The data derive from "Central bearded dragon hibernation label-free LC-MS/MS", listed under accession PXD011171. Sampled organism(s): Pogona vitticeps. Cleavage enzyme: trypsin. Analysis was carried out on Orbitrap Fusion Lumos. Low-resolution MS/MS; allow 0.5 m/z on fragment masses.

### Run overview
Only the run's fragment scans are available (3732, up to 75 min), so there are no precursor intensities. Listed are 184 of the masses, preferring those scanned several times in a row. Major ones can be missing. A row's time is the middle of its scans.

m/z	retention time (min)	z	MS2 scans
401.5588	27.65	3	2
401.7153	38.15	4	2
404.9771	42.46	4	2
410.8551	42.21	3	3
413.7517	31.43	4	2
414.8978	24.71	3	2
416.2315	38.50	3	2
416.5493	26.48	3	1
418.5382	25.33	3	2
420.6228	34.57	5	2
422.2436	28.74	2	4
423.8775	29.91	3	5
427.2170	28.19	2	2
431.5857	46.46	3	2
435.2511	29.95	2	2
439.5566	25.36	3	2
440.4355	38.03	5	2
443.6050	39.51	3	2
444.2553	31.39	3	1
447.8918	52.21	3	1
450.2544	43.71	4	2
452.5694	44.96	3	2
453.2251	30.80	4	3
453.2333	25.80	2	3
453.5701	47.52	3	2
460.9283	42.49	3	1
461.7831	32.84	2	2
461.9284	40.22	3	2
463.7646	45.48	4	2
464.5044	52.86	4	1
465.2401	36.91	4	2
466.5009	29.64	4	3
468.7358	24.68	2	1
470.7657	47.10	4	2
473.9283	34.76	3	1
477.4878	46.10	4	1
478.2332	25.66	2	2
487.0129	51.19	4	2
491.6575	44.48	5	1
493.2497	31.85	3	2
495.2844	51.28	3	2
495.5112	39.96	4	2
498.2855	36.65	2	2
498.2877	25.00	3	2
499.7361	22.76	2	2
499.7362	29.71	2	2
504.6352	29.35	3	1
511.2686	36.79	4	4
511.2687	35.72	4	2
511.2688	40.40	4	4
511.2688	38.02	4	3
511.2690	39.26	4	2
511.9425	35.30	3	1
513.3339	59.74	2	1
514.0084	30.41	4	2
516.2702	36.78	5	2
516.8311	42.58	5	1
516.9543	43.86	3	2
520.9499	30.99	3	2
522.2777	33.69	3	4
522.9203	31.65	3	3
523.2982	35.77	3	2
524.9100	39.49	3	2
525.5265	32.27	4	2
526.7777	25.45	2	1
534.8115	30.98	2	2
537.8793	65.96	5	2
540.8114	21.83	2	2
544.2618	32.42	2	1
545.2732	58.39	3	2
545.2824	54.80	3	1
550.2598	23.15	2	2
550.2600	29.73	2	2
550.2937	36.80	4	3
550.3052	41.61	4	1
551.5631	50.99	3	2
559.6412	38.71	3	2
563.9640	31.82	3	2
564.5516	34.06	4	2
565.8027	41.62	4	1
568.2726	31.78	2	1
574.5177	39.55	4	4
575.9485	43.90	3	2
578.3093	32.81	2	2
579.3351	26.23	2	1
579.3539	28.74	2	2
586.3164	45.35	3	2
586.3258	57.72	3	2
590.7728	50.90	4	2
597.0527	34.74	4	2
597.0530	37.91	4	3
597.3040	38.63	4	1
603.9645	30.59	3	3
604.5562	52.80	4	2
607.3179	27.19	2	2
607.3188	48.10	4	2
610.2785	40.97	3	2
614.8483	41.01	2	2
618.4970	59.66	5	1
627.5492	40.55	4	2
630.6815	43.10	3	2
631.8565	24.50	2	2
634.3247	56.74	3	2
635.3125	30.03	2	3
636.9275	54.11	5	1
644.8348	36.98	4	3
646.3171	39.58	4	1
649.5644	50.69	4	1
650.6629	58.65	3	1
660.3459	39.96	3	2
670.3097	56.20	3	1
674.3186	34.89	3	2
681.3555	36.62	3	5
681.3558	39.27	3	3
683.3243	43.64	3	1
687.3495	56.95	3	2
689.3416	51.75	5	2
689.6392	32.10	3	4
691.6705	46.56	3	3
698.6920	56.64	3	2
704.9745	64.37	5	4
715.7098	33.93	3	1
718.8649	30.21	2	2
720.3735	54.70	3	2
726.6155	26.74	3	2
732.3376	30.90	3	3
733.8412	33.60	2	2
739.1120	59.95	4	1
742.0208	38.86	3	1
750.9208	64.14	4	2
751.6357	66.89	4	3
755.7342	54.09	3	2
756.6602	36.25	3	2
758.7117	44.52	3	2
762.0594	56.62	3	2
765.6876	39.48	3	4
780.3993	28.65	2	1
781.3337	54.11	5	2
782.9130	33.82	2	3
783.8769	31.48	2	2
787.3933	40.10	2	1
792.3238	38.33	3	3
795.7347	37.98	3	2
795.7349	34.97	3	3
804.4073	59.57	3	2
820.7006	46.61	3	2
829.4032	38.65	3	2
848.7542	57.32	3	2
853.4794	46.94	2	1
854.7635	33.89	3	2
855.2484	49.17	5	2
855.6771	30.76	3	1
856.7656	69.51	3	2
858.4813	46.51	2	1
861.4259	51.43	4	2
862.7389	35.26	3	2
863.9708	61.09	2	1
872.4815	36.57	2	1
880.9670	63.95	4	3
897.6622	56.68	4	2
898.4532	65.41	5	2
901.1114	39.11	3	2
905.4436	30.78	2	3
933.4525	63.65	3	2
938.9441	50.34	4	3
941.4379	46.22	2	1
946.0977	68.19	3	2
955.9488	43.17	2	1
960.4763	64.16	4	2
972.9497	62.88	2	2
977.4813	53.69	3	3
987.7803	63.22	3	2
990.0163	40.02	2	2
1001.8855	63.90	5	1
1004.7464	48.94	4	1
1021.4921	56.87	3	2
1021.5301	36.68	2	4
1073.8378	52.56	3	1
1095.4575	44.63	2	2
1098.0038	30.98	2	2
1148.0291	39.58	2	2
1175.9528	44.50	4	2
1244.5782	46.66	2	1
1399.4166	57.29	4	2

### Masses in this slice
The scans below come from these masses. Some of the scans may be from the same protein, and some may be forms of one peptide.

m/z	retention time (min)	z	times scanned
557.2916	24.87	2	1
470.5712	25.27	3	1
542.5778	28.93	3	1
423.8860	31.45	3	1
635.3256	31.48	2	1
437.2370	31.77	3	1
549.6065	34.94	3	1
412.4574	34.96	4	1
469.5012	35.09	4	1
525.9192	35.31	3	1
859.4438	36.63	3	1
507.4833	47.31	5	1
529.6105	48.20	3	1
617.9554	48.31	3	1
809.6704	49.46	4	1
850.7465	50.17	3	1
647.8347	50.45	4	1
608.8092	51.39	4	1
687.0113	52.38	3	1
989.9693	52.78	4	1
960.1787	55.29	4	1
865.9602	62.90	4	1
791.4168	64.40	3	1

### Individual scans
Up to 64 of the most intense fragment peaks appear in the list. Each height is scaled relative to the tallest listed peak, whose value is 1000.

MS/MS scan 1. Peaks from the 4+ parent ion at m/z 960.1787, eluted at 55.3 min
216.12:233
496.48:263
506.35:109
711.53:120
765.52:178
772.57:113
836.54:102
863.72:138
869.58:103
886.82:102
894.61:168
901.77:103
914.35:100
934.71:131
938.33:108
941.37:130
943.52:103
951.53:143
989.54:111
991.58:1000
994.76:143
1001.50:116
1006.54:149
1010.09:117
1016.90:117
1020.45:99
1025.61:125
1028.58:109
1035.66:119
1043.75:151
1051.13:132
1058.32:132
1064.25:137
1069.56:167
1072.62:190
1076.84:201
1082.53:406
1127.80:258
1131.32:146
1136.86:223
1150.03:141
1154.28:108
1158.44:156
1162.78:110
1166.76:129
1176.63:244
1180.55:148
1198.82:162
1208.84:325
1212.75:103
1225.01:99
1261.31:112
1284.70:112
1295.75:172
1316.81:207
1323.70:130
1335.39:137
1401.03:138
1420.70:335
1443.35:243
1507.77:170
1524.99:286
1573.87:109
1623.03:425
Candidate: SQSGAYPVYSETGDNKHMSYQSPFGQPEC[Carbamidomethyl]VSPFR
P(correct): 99%
From: Adenomatous polyposis coli protein (APC, A0A6J0SLG9)
Fragment matches:
506.35 → y4+
765.52 → y6+
894.61 → y7+
991.58 → y8+
496.48 → y8++
1176.63 → y10+
1323.70 → y11+
1420.70 → y12+
1507.77 → y13+
943.52 → y16++
1198.82 → y20++
1284.70 → y22++
1335.39 → y23++
1443.35 → y25++
1524.99 → y26++
1016.90 → y26+++
1623.03 → y28++
1082.53 → y28+++
1136.86 → y29+++
216.12 → b2+
1020.45 → b19++

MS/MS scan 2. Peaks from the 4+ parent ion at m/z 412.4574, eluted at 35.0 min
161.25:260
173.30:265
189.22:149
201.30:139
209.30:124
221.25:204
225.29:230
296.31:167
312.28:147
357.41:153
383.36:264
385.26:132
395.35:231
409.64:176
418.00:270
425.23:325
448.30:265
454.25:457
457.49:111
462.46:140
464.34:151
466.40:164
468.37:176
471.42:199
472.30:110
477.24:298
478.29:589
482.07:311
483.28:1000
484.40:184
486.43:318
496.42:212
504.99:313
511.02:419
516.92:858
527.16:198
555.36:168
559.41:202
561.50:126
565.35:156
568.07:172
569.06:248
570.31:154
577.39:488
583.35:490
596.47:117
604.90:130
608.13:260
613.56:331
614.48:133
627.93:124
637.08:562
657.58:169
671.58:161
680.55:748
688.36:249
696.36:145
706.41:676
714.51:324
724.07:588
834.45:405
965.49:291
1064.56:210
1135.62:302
Candidate: VTSSHAVMKEVKESD
P(correct): 99%
From: Neurofilament medium polypeptide (NEFM, A0A6J0SBA8)
Fragment matches:
221.25 → y2+
478.29 → y4+
577.39 → y5+
706.41 → y6+
834.45 → y7+
418.00 → y7++
965.49 → y8+
1064.56 → y9+
1135.62 → y10+
637.08 → y11++
425.23 → y11+++
680.55 → y12++
454.25 → y12+++
724.07 → y13++
516.92 → y14+++
201.30 → b2+
583.35 → b6+
471.42 → b9++
688.36 → y6-H2O+
671.58 → y12-H2O++
565.35 → b6-H2O+
462.46 → b9-H2O++
555.36 → a6+
483.28 → y8++ or y13+++
559.41 → y10-H2O++ or y5-H2O+

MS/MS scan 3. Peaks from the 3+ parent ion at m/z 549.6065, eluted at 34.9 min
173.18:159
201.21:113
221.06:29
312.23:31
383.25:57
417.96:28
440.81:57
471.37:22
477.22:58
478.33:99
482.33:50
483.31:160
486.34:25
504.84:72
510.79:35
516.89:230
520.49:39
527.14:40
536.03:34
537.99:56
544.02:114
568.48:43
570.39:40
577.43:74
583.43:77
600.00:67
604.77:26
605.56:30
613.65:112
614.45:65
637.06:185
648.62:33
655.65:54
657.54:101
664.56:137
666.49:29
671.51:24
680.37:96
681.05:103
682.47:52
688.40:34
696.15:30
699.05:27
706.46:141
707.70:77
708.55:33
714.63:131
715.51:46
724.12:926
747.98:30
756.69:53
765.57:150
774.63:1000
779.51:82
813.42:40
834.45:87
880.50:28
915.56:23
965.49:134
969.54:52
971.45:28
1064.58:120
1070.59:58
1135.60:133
The same neutral mass as scan 2, in a different charge state and at about the same time. Shared peaks include that scan's y7++, y8+, y9+, y10+, y11++, y12++, y13++ and y14+++.
Candidate: VTSSHAVMKEVKESD
P(correct): 99%
From: Neurofilament medium polypeptide (NEFM, A0A6J0SBA8)
Fragment matches:
221.06 → y2+
478.33 → y4+
577.43 → y5+
706.46 → y6+
834.45 → y7+
417.96 → y7++
965.49 → y8+
1064.58 → y9+
1135.60 → y10+
568.48 → y10++
637.06 → y11++
680.37 → y12++
724.12 → y13++
774.63 → y14++
516.89 → y14+++
201.21 → b2+
583.43 → b6+
682.47 → b7+
813.42 → b8+
471.37 → b9++
1070.59 → b10+
536.03 → b10++
688.40 → y6-H2O+
765.57 → y14-H2O++
173.18 → a2+
483.31 → y8++ or y13+++
544.02 → prec-H2O+++

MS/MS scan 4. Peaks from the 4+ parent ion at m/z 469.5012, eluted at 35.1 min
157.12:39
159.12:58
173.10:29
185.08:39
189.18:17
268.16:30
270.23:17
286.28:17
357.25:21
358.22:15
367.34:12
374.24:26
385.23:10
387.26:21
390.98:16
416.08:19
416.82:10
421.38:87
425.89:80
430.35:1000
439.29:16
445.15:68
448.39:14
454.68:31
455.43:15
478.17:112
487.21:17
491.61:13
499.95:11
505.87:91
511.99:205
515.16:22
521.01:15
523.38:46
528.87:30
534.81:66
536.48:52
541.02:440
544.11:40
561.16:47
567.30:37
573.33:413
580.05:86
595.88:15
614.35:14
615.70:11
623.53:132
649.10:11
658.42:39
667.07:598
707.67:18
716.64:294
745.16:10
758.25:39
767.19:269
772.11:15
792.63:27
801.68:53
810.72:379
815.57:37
Candidate: SAPSTVSSSYKRHLGAAR
P(correct): 99%
From: Neurofilament medium polypeptide (NEFM, A0A6J0SBA8)
Fragment matches:
374.24 → y4+
536.48 → y9++
580.05 → y10++
623.53 → y11++
667.07 → y12++
716.64 → y13++
478.17 → y13+++
767.19 → y14++
511.99 → y14+++
810.72 → y15++
541.02 → y15+++
573.33 → y16+++
159.12 → b2+
815.57 → b16++
157.12 → y1-H2O+
357.25 → y4-NH3+
505.87 → y14-H2O+++

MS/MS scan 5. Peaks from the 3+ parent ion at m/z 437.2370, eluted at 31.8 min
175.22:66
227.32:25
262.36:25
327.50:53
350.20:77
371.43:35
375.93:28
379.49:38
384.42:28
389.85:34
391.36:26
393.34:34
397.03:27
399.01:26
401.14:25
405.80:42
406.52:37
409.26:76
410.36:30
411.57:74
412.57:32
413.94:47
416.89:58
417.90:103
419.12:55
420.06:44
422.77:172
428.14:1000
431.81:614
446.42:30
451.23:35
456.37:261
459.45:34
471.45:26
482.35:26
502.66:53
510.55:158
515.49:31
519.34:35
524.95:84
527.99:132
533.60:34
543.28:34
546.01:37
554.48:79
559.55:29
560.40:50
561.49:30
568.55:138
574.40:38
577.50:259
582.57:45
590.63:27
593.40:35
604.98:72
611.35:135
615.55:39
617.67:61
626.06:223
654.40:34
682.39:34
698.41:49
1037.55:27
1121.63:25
Candidate: RVAESRTTFSR
P(correct): 99%
From: Neurofilament medium polypeptide (NEFM, A0A6J0SBA8)
Fragment matches:
175.22 → y1+
262.36 → y2+
409.26 → y3+
510.55 → y4+
611.35 → y5+
384.42 → y6++
428.14 → y7++
527.99 → y9++
577.50 → y10++
327.50 → b3+
456.37 → b4+
543.28 → b5+
524.95 → b9++
568.55 → b10++ or y10-H2O++

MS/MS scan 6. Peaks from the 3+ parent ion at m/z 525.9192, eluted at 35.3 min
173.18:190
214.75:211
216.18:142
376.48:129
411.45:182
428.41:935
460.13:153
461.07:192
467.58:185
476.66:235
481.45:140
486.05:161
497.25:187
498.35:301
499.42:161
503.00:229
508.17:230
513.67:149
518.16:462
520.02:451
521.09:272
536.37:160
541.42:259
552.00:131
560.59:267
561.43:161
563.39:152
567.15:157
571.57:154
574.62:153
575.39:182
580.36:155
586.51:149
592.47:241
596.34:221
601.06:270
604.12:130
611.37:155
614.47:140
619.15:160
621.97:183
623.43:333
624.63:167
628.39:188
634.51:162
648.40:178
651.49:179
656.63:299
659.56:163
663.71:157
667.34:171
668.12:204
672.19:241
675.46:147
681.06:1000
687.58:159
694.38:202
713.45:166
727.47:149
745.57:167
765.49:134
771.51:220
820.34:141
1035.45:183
Candidate: SKC[Carbamidomethyl]EGDKDDIPGVR
P(correct): 99%
From: Aggrecan core protein (ACAN, A0A6J0SLV6)
Fragment matches:
428.41 → y4+
541.42 → y5+
656.63 → y6+
771.51 → y7+
508.17 → y9++
536.37 → y10++
601.06 → y11++
681.06 → y12++
216.18 → b2+
461.07 → b8++
1035.45 → b9+
518.16 → b9++
623.43 → b11++
520.02 → prec-H2O+++

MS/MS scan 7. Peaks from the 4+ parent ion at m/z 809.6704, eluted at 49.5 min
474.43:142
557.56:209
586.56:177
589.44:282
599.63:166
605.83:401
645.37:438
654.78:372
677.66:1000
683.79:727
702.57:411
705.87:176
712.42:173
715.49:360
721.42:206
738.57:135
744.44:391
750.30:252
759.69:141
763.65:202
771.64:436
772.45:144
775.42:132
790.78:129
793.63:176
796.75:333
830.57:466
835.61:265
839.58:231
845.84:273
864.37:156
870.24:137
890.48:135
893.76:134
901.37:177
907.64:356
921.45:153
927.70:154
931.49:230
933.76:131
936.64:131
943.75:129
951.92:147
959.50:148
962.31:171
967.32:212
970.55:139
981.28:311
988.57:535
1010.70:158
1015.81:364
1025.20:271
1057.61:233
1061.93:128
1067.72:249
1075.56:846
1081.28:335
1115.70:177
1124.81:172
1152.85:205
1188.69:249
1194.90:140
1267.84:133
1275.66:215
Candidate: GSPTRQTPPVRNLHQSGFSLSGTQIDEGIR
P(correct): 99%
From: Dihydropyrimidinase-related protein 3 isoform X2 (DPYSL3, A0A6J0USN3)
Fragment matches:
474.43 → y4+
589.44 → y5+
702.57 → y6+
830.57 → y7+
931.49 → y8+
988.57 → y9+
1075.56 → y10+
1188.69 → y11+
1275.66 → y12+
771.64 → b14++
835.61 → b15++
907.64 → b17++
981.28 → b18++
654.78 → b18+++
683.79 → b19+++
1081.28 → b20++
1124.81 → b21++
1267.84 → b24++
970.55 → y9-H2O+
1057.61 → y10-H2O+
1194.90 → b23-H2O++

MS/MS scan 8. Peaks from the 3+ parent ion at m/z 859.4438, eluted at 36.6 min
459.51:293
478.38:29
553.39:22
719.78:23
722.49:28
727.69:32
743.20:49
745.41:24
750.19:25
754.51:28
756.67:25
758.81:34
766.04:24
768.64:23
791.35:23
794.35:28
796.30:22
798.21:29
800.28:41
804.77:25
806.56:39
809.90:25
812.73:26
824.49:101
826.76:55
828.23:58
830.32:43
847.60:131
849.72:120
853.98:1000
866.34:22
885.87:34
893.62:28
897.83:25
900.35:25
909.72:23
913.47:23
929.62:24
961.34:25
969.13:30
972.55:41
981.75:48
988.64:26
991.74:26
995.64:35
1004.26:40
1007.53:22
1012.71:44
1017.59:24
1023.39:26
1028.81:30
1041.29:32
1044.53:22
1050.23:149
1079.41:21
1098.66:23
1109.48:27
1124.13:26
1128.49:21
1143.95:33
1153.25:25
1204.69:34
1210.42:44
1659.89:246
Candidate: unidentified

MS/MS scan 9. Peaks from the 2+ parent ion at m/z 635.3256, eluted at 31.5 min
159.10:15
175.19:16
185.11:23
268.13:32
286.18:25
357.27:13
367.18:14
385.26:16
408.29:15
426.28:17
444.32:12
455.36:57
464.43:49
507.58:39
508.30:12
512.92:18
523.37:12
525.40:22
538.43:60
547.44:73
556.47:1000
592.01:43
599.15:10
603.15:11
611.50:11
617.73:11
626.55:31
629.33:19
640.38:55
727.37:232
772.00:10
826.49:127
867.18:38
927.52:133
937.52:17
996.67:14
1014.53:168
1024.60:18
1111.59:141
Candidate: SAPSTVSSSYKR
P(correct): 99%
From: Neurofilament medium polypeptide (NEFM, A0A6J0SBA8)
Fragment matches:
175.19 → y1+
640.38 → y5+
727.37 → y6+
826.49 → y7+
927.52 → y8+
464.43 → y8++
1014.53 → y9+
1111.59 → y10+
556.47 → y10++
592.01 → y11++
286.18 → y2-NH3+
455.36 → y8-H2O++
547.44 → y10-H2O++
525.40 → b6-H2O+
626.55 → prec-H2O++

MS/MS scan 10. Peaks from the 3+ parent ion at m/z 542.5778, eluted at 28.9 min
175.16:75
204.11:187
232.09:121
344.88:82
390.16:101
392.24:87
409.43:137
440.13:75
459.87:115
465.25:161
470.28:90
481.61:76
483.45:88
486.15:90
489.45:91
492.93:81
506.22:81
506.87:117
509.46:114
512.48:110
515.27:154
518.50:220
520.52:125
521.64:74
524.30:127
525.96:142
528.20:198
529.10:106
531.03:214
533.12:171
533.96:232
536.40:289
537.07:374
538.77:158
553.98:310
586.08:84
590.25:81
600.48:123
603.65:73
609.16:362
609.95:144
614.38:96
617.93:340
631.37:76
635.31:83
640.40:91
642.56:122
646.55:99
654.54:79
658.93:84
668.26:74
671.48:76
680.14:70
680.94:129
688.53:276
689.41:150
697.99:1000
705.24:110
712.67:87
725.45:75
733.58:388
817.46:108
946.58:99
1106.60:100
Candidate: C[Carbamidomethyl]AC[Carbamidomethyl]QC[Carbamidomethyl]EEGIKSKR
P(correct): 99%
From: Integrin beta (ITGB8, A0A6J0SKP1)
Fragment matches:
175.16 → y1+
518.50 → y4+
631.37 → y5+
688.53 → y6+
344.88 → y6++
817.46 → y7+
409.43 → y7++
946.58 → y8+
1106.60 → y9+
553.98 → y9++
617.93 → y10++
697.99 → y11++
733.58 → y12++
232.09 → b2+
392.24 → b3+
680.14 → b5+
671.48 → y6-NH3+
609.16 → y10-H2O++
204.11 → a2+
489.45 → b8-H2O++ or y12+++
537.07 → prec-H2O+++
689.41 → y6+ M+1

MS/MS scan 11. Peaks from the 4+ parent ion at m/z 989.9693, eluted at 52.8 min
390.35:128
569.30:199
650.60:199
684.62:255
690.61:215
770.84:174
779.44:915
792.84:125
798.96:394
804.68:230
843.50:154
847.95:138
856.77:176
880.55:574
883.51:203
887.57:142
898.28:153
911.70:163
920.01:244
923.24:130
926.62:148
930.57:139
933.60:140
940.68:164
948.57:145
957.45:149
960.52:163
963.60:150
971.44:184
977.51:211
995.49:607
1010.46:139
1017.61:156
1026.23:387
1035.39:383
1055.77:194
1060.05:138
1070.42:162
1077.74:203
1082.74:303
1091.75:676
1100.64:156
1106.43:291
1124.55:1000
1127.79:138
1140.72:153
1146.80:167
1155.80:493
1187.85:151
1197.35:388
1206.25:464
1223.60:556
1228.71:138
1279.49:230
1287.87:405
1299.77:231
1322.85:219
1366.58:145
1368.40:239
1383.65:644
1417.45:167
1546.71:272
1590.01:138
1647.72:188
Candidate: TVHTQKSASC[Carbamidomethyl]KAPSINQETIQTYC[Carbamidomethyl]VEDTPIC[Carbamidomethyl]FSR
P(correct): 99%
From: Adenomatous polyposis coli protein (APC, A0A6J0SLG9)
Fragment matches:
569.30 → y4+
779.44 → y6+
390.35 → y6++
880.55 → y7+
995.49 → y8+
1124.55 → y9+
1223.60 → y10+
1383.65 → y11+
1546.71 → y12+
1647.72 → y13+
1060.05 → y17++
1100.64 → b10+
1299.77 → b12+
650.60 → b12++
798.96 → b15++
920.01 → b17++
1035.39 → b19++
1091.75 → b20++
1155.80 → b21++
770.84 → b21+++
1206.25 → b22++
804.68 → b22+++
1287.87 → b23++
1417.45 → b25++
1590.01 → b28++
977.51 → y8-H2O+
1106.43 → y9-H2O+
1366.58 → y11-NH3+
1026.23 → b19-H2O++
1082.74 → b20-H2O++
1146.80 → b21-H2O++
1197.35 → b22-H2O++
1228.71 → b11+ or y20-H2O++

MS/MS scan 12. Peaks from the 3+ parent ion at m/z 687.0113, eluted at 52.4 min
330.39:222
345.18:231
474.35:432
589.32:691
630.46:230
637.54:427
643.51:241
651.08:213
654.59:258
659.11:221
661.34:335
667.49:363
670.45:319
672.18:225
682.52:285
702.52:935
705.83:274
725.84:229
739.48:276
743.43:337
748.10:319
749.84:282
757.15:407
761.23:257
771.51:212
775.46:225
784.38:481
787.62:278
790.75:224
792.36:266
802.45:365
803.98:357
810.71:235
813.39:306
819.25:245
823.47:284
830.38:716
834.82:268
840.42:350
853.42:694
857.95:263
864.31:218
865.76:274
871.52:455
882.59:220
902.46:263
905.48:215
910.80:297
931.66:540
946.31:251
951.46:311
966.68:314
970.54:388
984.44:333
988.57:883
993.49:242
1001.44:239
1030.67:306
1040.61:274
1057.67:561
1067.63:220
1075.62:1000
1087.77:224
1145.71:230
Compared with scan 7, the neutral mass is about 1176.64 Da lighter. The peaks in common include that scan's y4+, y5+, y6+, y7+, y8+, y9+ and y10+.
Candidate: NLHQSGFSLSGTQIDEGIR
P(correct): 99%
From: Dihydropyrimidinase-related protein 3 isoform X2 (DPYSL3, A0A6J0USN3)
Fragment matches:
345.18 → y3+
474.35 → y4+
589.32 → y5+
702.52 → y6+
830.38 → y7+
931.66 → y8+
988.57 → y9+
1075.62 → y10+
637.54 → b6+
871.52 → b8+
984.44 → b9+
857.95 → b16++
784.38 → b7+ or y15++

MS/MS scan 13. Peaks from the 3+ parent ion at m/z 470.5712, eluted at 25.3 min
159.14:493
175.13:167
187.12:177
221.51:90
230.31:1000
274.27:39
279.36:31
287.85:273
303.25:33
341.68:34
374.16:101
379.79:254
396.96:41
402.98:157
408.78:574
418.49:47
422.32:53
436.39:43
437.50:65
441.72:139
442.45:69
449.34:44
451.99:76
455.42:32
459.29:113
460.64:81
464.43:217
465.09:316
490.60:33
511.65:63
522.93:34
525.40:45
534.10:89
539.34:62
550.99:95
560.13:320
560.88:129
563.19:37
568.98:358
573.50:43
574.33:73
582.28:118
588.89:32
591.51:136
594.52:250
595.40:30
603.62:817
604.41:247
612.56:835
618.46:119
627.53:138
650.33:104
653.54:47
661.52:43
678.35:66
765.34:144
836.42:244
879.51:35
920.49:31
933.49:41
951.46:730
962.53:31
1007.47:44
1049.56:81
Candidate: SVSPHRGDDQRR
P(correct): 99%
From: Regulating synaptic membrane exocytosis protein 1 isoform X1 (RIMS1, A0ABM5GDQ8)
Fragment matches:
175.13 → y1+
459.29 → y3+
230.31 → y3++
574.33 → y4+
287.85 → y4++
451.99 → y7++
568.98 → y9++
379.79 → y9+++
612.56 → y10++
408.78 → y10+++
441.72 → y11+++
187.12 → b2+
274.27 → b3+
836.42 → b8+
951.46 → b9+
618.46 → b11++
933.49 → b9-H2O+
159.14 → a2+

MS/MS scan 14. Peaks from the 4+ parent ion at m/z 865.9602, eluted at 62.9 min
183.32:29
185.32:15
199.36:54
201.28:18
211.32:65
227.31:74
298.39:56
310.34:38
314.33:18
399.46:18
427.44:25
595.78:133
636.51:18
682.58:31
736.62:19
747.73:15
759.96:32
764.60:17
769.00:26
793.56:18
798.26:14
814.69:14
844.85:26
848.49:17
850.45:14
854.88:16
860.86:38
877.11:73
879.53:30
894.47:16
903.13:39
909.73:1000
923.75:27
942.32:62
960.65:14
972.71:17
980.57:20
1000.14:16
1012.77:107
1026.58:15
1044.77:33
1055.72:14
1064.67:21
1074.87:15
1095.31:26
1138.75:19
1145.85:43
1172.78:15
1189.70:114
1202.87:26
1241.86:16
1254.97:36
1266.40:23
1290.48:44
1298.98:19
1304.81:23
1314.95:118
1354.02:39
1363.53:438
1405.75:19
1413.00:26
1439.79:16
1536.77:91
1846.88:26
Candidate: LLAEPLVPPQLTVKDFYMTDPISRASQTMAK
P(correct): 99%
From: NADH-ubiquinone oxidoreductase 75 kDa subunit, mitochondrial (NDUFS1, A0ABM5EMY0)
Fragment matches:
1189.70 → y11+
595.78 → y11++
1304.81 → y12+
1536.77 → y14+
769.00 → y14++
1846.88 → y16+
1095.31 → y19++
1145.85 → y20++
1266.40 → y22++
844.85 → y22+++
1314.95 → y23++
877.11 → y23+++
1413.00 → y25++
942.32 → y25+++
227.31 → b2+
298.39 → b3+
427.44 → b4+
1254.97 → b12-H2O+
199.36 → a2+
1363.53 → b24++ or y24++

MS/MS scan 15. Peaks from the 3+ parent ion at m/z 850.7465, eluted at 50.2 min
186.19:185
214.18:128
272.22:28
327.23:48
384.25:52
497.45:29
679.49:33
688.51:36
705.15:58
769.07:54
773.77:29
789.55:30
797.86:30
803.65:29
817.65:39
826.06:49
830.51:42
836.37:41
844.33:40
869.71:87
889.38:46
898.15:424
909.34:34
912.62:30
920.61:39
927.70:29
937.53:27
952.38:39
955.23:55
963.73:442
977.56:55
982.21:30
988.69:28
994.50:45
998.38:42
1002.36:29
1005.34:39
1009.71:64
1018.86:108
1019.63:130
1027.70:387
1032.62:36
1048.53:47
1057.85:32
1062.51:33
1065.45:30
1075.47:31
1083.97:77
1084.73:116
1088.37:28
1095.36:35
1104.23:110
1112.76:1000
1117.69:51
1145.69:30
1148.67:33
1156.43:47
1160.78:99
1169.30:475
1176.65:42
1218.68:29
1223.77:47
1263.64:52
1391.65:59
Candidate: NVIGLQMGSNQGASQAGMTGYGRPR
P(correct): 99%
From: Transgelin (TAGLN, A0ABM5EQP8)
Fragment matches:
272.22 → y2+
937.53 → y8+
994.50 → y9+
1065.45 → y10+
769.07 → y15++
826.06 → y16++
869.71 → y17++
898.15 → y18++
963.73 → y19++
1027.70 → y20++
1083.97 → y21++
1112.76 → y22++
1169.30 → y23++
1218.68 → y24++
214.18 → b2+
327.23 → b3+
384.25 → b4+
497.45 → b5+
977.56 → y9-NH3+
1048.53 → y10-NH3+
1176.65 → y11-NH3+
186.19 → a2+
1018.86 → y20-H2O++ or y20-NH3++

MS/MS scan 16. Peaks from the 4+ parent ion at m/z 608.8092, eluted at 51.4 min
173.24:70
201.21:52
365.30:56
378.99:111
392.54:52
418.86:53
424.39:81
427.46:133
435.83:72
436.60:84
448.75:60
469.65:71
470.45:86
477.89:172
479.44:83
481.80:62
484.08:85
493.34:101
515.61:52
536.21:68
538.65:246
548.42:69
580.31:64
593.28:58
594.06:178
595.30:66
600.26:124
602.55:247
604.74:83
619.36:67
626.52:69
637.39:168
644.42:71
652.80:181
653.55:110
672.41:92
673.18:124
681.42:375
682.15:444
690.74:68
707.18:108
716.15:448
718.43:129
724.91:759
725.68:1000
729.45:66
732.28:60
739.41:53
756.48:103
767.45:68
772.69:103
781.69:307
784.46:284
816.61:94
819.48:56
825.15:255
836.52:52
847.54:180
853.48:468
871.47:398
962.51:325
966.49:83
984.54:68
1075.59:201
Against scan 12, the neutral mass is about 373.20 Da heavier. The peaks in common include that scan's b6+, b8+ and b9+. Moved by the same mass: that scan's y3+ to 718.43 (y7+ here), y4+ to 847.54 (y8+ here), y5+ to 962.51 (y9+ here), y6+ to 1075.59 (y10+ here).
Candidate: NLHQSGFSLSGTQIDEGIRSASK
P(correct): 99%
From: Dihydropyrimidinase-related protein 3 isoform X2 (DPYSL3, A0A6J0USN3)
Fragment matches:
548.42 → y5+
718.43 → y7+
847.54 → y8+
424.39 → y8++
962.51 → y9+
481.80 → y9++
1075.59 → y10+
538.65 → y10++
602.55 → y11++
652.80 → y12++
681.42 → y13++
724.91 → y14++
781.69 → y15++
825.15 → y16++
365.30 → b3+
493.34 → b4+
580.31 → b5+
637.39 → b6+
784.46 → b7+
871.47 → b8+
436.60 → b8++
984.54 → b9+
672.41 → y13-H2O++
716.15 → y14-H2O++
772.69 → y15-H2O++
619.36 → b6-H2O+
767.45 → b7-NH3+
853.48 → b8-H2O+
966.49 → b9-H2O+
756.48 → a7+
604.74 → prec-H2O++++

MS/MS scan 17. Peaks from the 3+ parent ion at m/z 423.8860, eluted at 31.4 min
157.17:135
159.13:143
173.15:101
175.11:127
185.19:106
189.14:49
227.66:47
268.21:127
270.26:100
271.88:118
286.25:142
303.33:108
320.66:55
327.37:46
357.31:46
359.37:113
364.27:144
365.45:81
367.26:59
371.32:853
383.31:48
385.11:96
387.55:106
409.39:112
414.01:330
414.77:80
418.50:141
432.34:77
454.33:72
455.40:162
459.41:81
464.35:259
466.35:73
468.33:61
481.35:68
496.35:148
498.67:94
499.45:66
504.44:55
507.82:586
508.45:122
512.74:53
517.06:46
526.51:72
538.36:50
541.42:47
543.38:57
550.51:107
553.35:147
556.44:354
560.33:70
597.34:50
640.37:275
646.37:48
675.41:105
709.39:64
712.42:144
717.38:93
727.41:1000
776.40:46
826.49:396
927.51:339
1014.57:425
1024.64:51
Same neutral mass as scan 9, at another charge and at about the same time. Recurring here: that scan's y1+, y5+, y6+, y7+, y8+, y8++, y9+ and y10++.
Candidate: SAPSTVSSSYKR
P(correct): 99%
From: Neurofilament medium polypeptide (NEFM, A0A6J0SBA8)
Fragment matches:
175.11 → y1+
303.33 → y2+
466.35 → y3+
553.35 → y4+
640.37 → y5+
320.66 → y5++
727.41 → y6+
364.27 → y6++
826.49 → y7+
414.01 → y7++
927.51 → y8+
464.35 → y8++
1014.57 → y9+
507.82 → y9++
556.44 → y10++
371.32 → y10+++
159.13 → b2+
543.38 → b6+
717.38 → b8+
359.37 → b8++
157.17 → y1-H2O+
286.25 → y2-NH3+
709.39 → y6-H2O+
455.40 → y8-H2O++

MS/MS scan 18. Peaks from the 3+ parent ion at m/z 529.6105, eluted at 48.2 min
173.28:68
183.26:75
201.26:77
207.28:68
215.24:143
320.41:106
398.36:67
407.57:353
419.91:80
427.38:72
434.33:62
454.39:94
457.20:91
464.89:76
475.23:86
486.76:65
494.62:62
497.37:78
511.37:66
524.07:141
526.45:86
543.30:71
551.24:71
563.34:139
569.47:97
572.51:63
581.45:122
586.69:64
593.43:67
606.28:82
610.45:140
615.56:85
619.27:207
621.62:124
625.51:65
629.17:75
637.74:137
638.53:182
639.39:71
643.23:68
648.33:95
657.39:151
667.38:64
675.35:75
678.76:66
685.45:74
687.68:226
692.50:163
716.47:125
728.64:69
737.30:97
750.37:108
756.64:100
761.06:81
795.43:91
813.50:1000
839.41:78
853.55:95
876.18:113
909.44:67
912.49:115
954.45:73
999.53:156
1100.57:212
Candidate: ISASQTSVPFDHLGK
P(correct): 99%
From: non-specific serine/threonine protein kinase (CSNK1E, A0A6J0T7I5)
Fragment matches:
454.39 → y4+
569.47 → y5+
716.47 → y6+
813.50 → y7+
407.57 → y7++
912.49 → y8+
999.53 → y9+
1100.57 → y10+
737.30 → y14++
201.26 → b2+
675.35 → b7+
692.50 → b13++
795.43 → y7-H2O+
398.36 → y7-H2O++
657.39 → b7-H2O+
427.38 → b9-H2O++
457.20 → y8++ or y13-H2O+++

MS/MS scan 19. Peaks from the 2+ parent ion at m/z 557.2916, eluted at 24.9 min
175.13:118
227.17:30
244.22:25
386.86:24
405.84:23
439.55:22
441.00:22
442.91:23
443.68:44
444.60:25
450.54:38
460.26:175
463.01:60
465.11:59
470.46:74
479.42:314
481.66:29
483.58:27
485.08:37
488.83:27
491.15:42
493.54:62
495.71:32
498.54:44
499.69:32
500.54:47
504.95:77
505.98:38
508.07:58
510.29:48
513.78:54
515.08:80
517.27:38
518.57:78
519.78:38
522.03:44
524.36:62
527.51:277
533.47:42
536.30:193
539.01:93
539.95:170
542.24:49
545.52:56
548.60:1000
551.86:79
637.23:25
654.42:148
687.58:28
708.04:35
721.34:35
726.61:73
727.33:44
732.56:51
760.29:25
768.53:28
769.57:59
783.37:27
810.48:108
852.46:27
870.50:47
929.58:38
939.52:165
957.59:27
Candidate: SRSEPPRER
P(correct): 99%
From: Regulating synaptic membrane exocytosis protein 1 isoform X1 (RIMS1, A0ABM5GDQ8)
Fragment matches:
175.13 → y1+
654.42 → y5+
783.37 → y6+
870.50 → y7+
244.22 → b2+
810.48 → b7+
939.52 → b8+
852.46 → y7-H2O+
227.17 → b2-NH3+
460.26 → y3+ or b4+
548.60 → prec-H2O++

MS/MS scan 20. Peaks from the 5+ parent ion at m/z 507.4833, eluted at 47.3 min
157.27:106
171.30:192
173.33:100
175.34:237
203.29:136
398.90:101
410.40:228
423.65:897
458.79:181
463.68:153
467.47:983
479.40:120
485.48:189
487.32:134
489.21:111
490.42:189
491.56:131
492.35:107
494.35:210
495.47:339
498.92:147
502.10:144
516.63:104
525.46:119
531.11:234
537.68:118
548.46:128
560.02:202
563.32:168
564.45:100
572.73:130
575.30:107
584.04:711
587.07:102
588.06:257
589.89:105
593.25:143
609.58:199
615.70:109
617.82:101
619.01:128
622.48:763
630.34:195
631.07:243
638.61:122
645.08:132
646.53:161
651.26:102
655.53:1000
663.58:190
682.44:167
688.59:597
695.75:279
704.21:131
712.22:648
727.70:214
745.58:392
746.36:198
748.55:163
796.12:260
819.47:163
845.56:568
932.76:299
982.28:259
Candidate: TTPTAVVSSVHKTELHPGKLQFR
P(correct): 99%
From: Dihydrolipoamide acetyltransferase component of pyruvate dehydrogenase complex (PDHX, A0A6J0SUB9)
Fragment matches:
563.32 → y4+
748.55 → y6+
423.65 → y7++
663.58 → y11++
727.70 → y12++
796.12 → y13++
932.76 → y16++
622.48 → y16+++
982.28 → y17++
712.22 → y19+++
745.58 → y20+++
203.29 → b2+
655.53 → b13++
175.34 → y1+ or a2+
845.56 → y7+ or y14++

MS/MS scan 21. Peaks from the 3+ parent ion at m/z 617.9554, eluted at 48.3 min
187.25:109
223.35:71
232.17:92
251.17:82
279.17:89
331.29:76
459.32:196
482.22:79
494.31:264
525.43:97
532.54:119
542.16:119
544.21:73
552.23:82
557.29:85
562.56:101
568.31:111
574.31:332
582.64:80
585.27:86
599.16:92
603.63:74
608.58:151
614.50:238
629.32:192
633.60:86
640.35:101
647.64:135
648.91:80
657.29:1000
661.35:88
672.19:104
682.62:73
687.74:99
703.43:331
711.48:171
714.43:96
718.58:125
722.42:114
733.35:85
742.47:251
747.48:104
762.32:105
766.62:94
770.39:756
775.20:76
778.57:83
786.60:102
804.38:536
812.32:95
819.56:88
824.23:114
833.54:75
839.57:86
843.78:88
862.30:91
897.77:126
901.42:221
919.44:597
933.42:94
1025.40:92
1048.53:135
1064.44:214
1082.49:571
Candidate: HIDGAYIYDTEDQVGR
P(correct): 50%
Also possible: HIDGAYLYDTEDQVGR, 50%
The I/L forms fit the peaks equally well.
From: Aldo-keto reductase family 1 member C3-like isoform X1 (LOC110071445, A0ABM5GE16)
Fragment matches (first sequence):
232.17 → y2+
331.29 → y3+
459.32 → y4+
574.31 → y5+
703.43 → y6+
804.38 → y7+
919.44 → y8+
1082.49 → y9+
251.17 → b2+
494.31 → b5+
657.29 → b6+
770.39 → b7+
933.42 → b8+
1048.53 → b9+
839.57 → b15++
557.29 → y5-NH3+
901.42 → y8-H2O+
223.35 → a2+
629.32 → a6+

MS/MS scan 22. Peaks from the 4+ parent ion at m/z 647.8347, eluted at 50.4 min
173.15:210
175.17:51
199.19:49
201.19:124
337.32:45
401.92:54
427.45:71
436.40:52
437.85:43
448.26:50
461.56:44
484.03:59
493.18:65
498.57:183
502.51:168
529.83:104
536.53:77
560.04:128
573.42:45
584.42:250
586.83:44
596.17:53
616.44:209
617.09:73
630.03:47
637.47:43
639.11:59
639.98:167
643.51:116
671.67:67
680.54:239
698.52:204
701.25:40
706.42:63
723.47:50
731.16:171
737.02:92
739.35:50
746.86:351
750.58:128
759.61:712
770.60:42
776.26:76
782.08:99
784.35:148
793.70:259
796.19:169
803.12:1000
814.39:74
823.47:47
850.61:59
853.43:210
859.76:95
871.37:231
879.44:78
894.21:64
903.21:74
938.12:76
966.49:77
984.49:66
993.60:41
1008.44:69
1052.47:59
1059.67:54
Relative to scan 16, the neutral mass is about 156.10 Da heavier. Recurring here: scan 16's b4+, b6+, b7+, b8+ and b9+. Shifted by that mass, divided by the ion's charge: scan 16's y8++ to 502.51 (y9++ here), y9++ to 560.04 (y10++ here), y10++ to 616.44 (y11++ here), y11++ to 680.54 (y12++ here), y12++ to 731.16 (y13++ here).
Candidate: NLHQSGFSLSGTQIDEGIRSASKR
P(correct): 99%
From: Dihydropyrimidinase-related protein 3 isoform X2 (DPYSL3, A0A6J0USN3)
Fragment matches:
175.17 → y1+
502.51 → y9++
560.04 → y10++
616.44 → y11++
680.54 → y12++
731.16 → y13++
759.61 → y14++
803.12 → y15++
859.76 → y16++
903.21 → y17++
493.18 → b4+
637.47 → b6+
784.35 → b7+
871.37 → b8+
984.49 → b9+
793.70 → b15++
750.58 → y14-H2O++
853.43 → b8-H2O+
966.49 → b9-H2O+
337.32 → a3+
643.51 → prec-H2O++++

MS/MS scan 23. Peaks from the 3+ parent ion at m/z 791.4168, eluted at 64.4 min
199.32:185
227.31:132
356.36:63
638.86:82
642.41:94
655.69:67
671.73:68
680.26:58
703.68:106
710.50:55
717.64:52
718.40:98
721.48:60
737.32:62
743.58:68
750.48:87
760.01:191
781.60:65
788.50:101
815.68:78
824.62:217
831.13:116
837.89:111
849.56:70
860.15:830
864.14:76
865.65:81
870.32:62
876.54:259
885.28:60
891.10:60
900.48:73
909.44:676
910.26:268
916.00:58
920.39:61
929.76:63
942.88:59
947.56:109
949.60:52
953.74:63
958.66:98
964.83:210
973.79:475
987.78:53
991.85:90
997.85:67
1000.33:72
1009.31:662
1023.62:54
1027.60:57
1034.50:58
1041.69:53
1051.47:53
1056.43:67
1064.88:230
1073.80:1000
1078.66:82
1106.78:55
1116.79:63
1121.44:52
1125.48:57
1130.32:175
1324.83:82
Candidate: LLEAQVAELEQALSETSTRQR
P(correct): 99%
From: Rootletin isoform X1 (CROCC, A0ABM5EJZ7)
Fragment matches:
638.86 → y11++
703.68 → y12++
760.01 → y13++
824.62 → y14++
860.15 → y15++
909.44 → y16++
973.79 → y17++
1009.31 → y18++
1073.80 → y19++
1130.32 → y20++
227.31 → b2+
356.36 → b3+
947.56 → y8-NH3+
900.48 → y16-H2O++
949.60 → b9-H2O+
1078.66 → b10-H2O+
199.32 → a2+
1064.88 → y19-H2O++ or y19-NH3++

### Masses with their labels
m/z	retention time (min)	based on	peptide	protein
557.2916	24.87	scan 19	SRSEPPRER	RIMS1
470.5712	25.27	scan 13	SVSPHRGDDQRR	RIMS1
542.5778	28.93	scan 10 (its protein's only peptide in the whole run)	C[Carbamidomethyl]AC[Carbamidomethyl]QC[Carbamidomethyl]EEGIKSKR	ITGB8 (rests on one peptide)
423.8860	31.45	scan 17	SAPSTVSSSYKR	NEFM
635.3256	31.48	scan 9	SAPSTVSSSYKR	NEFM
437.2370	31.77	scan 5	RVAESRTTFSR	NEFM
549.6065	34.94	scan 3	VTSSHAVMKEVKESD	NEFM
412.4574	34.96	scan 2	VTSSHAVMKEVKESD	NEFM
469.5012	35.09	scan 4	SAPSTVSSSYKRHLGAAR	NEFM
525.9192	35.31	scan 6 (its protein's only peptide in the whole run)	SKC[Carbamidomethyl]EGDKDDIPGVR	ACAN (rests on one peptide)
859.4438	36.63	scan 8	unassigned	-
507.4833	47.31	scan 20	TTPTAVVSSVHKTELHPGKLQFR	PDHX
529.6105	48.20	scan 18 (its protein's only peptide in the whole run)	ISASQTSVPFDHLGK	CSNK1E (rests on one peptide)
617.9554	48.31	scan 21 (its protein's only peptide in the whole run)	HIDGAYIYDTEDQVGR (I or L uncertain)	Aldo-keto reductase family 1 member C3-like isoform X1 (A0ABM5GE16) (rests on one peptide)
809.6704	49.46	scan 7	GSPTRQTPPVRNLHQSGFSLSGTQIDEGIR	DPYSL3
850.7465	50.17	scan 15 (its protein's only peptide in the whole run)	NVIGLQMGSNQGASQAGMTGYGRPR	TAGLN (rests on one peptide)
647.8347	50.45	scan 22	NLHQSGFSLSGTQIDEGIRSASKR	DPYSL3
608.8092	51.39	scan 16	NLHQSGFSLSGTQIDEGIRSASK	DPYSL3
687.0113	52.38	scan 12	NLHQSGFSLSGTQIDEGIR	DPYSL3
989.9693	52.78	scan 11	TVHTQKSASC[Carbamidomethyl]KAPSINQETIQTYC[Carbamidomethyl]VEDTPIC[Carbamidomethyl]FSR	APC
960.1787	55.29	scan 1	SQSGAYPVYSETGDNKHMSYQSPFGQPEC[Carbamidomethyl]VSPFR	APC
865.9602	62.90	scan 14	LLAEPLVPPQLTVKDFYMTDPISRASQTMAK	NDUFS1
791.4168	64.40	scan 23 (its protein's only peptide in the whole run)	LLEAQVAELEQALSETSTRQR	CROCC (rests on one peptide)

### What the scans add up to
- Scans 1 and 11: 2 peptides of Adenomatous polyposis coli protein (APC, A0A6J0SLG9). These scans cover residues 1069-1102 and 1239-1272 of its 2843 residues.
- Scans 2, 3, 4, 5, 9 and 17: 4 peptides of Neurofilament medium polypeptide (NEFM, A0A6J0SBA8). These scans cover residues 15-25, 42-59 and 924-938 of its 938 residues.
- Scans 7, 12, 16 and 22: 4 peptides of Dihydropyrimidinase-related protein 3 isoform X2 (DPYSL3, A0A6J0USN3). These scans cover residues 523-557 of its 572 residues.
- Scans 13 and 19: 2 peptides of Regulating synaptic membrane exocytosis protein 1 isoform X1 (RIMS1, A0ABM5GDQ8). These scans cover residues 262-270 and 985-996 of its 1810 residues.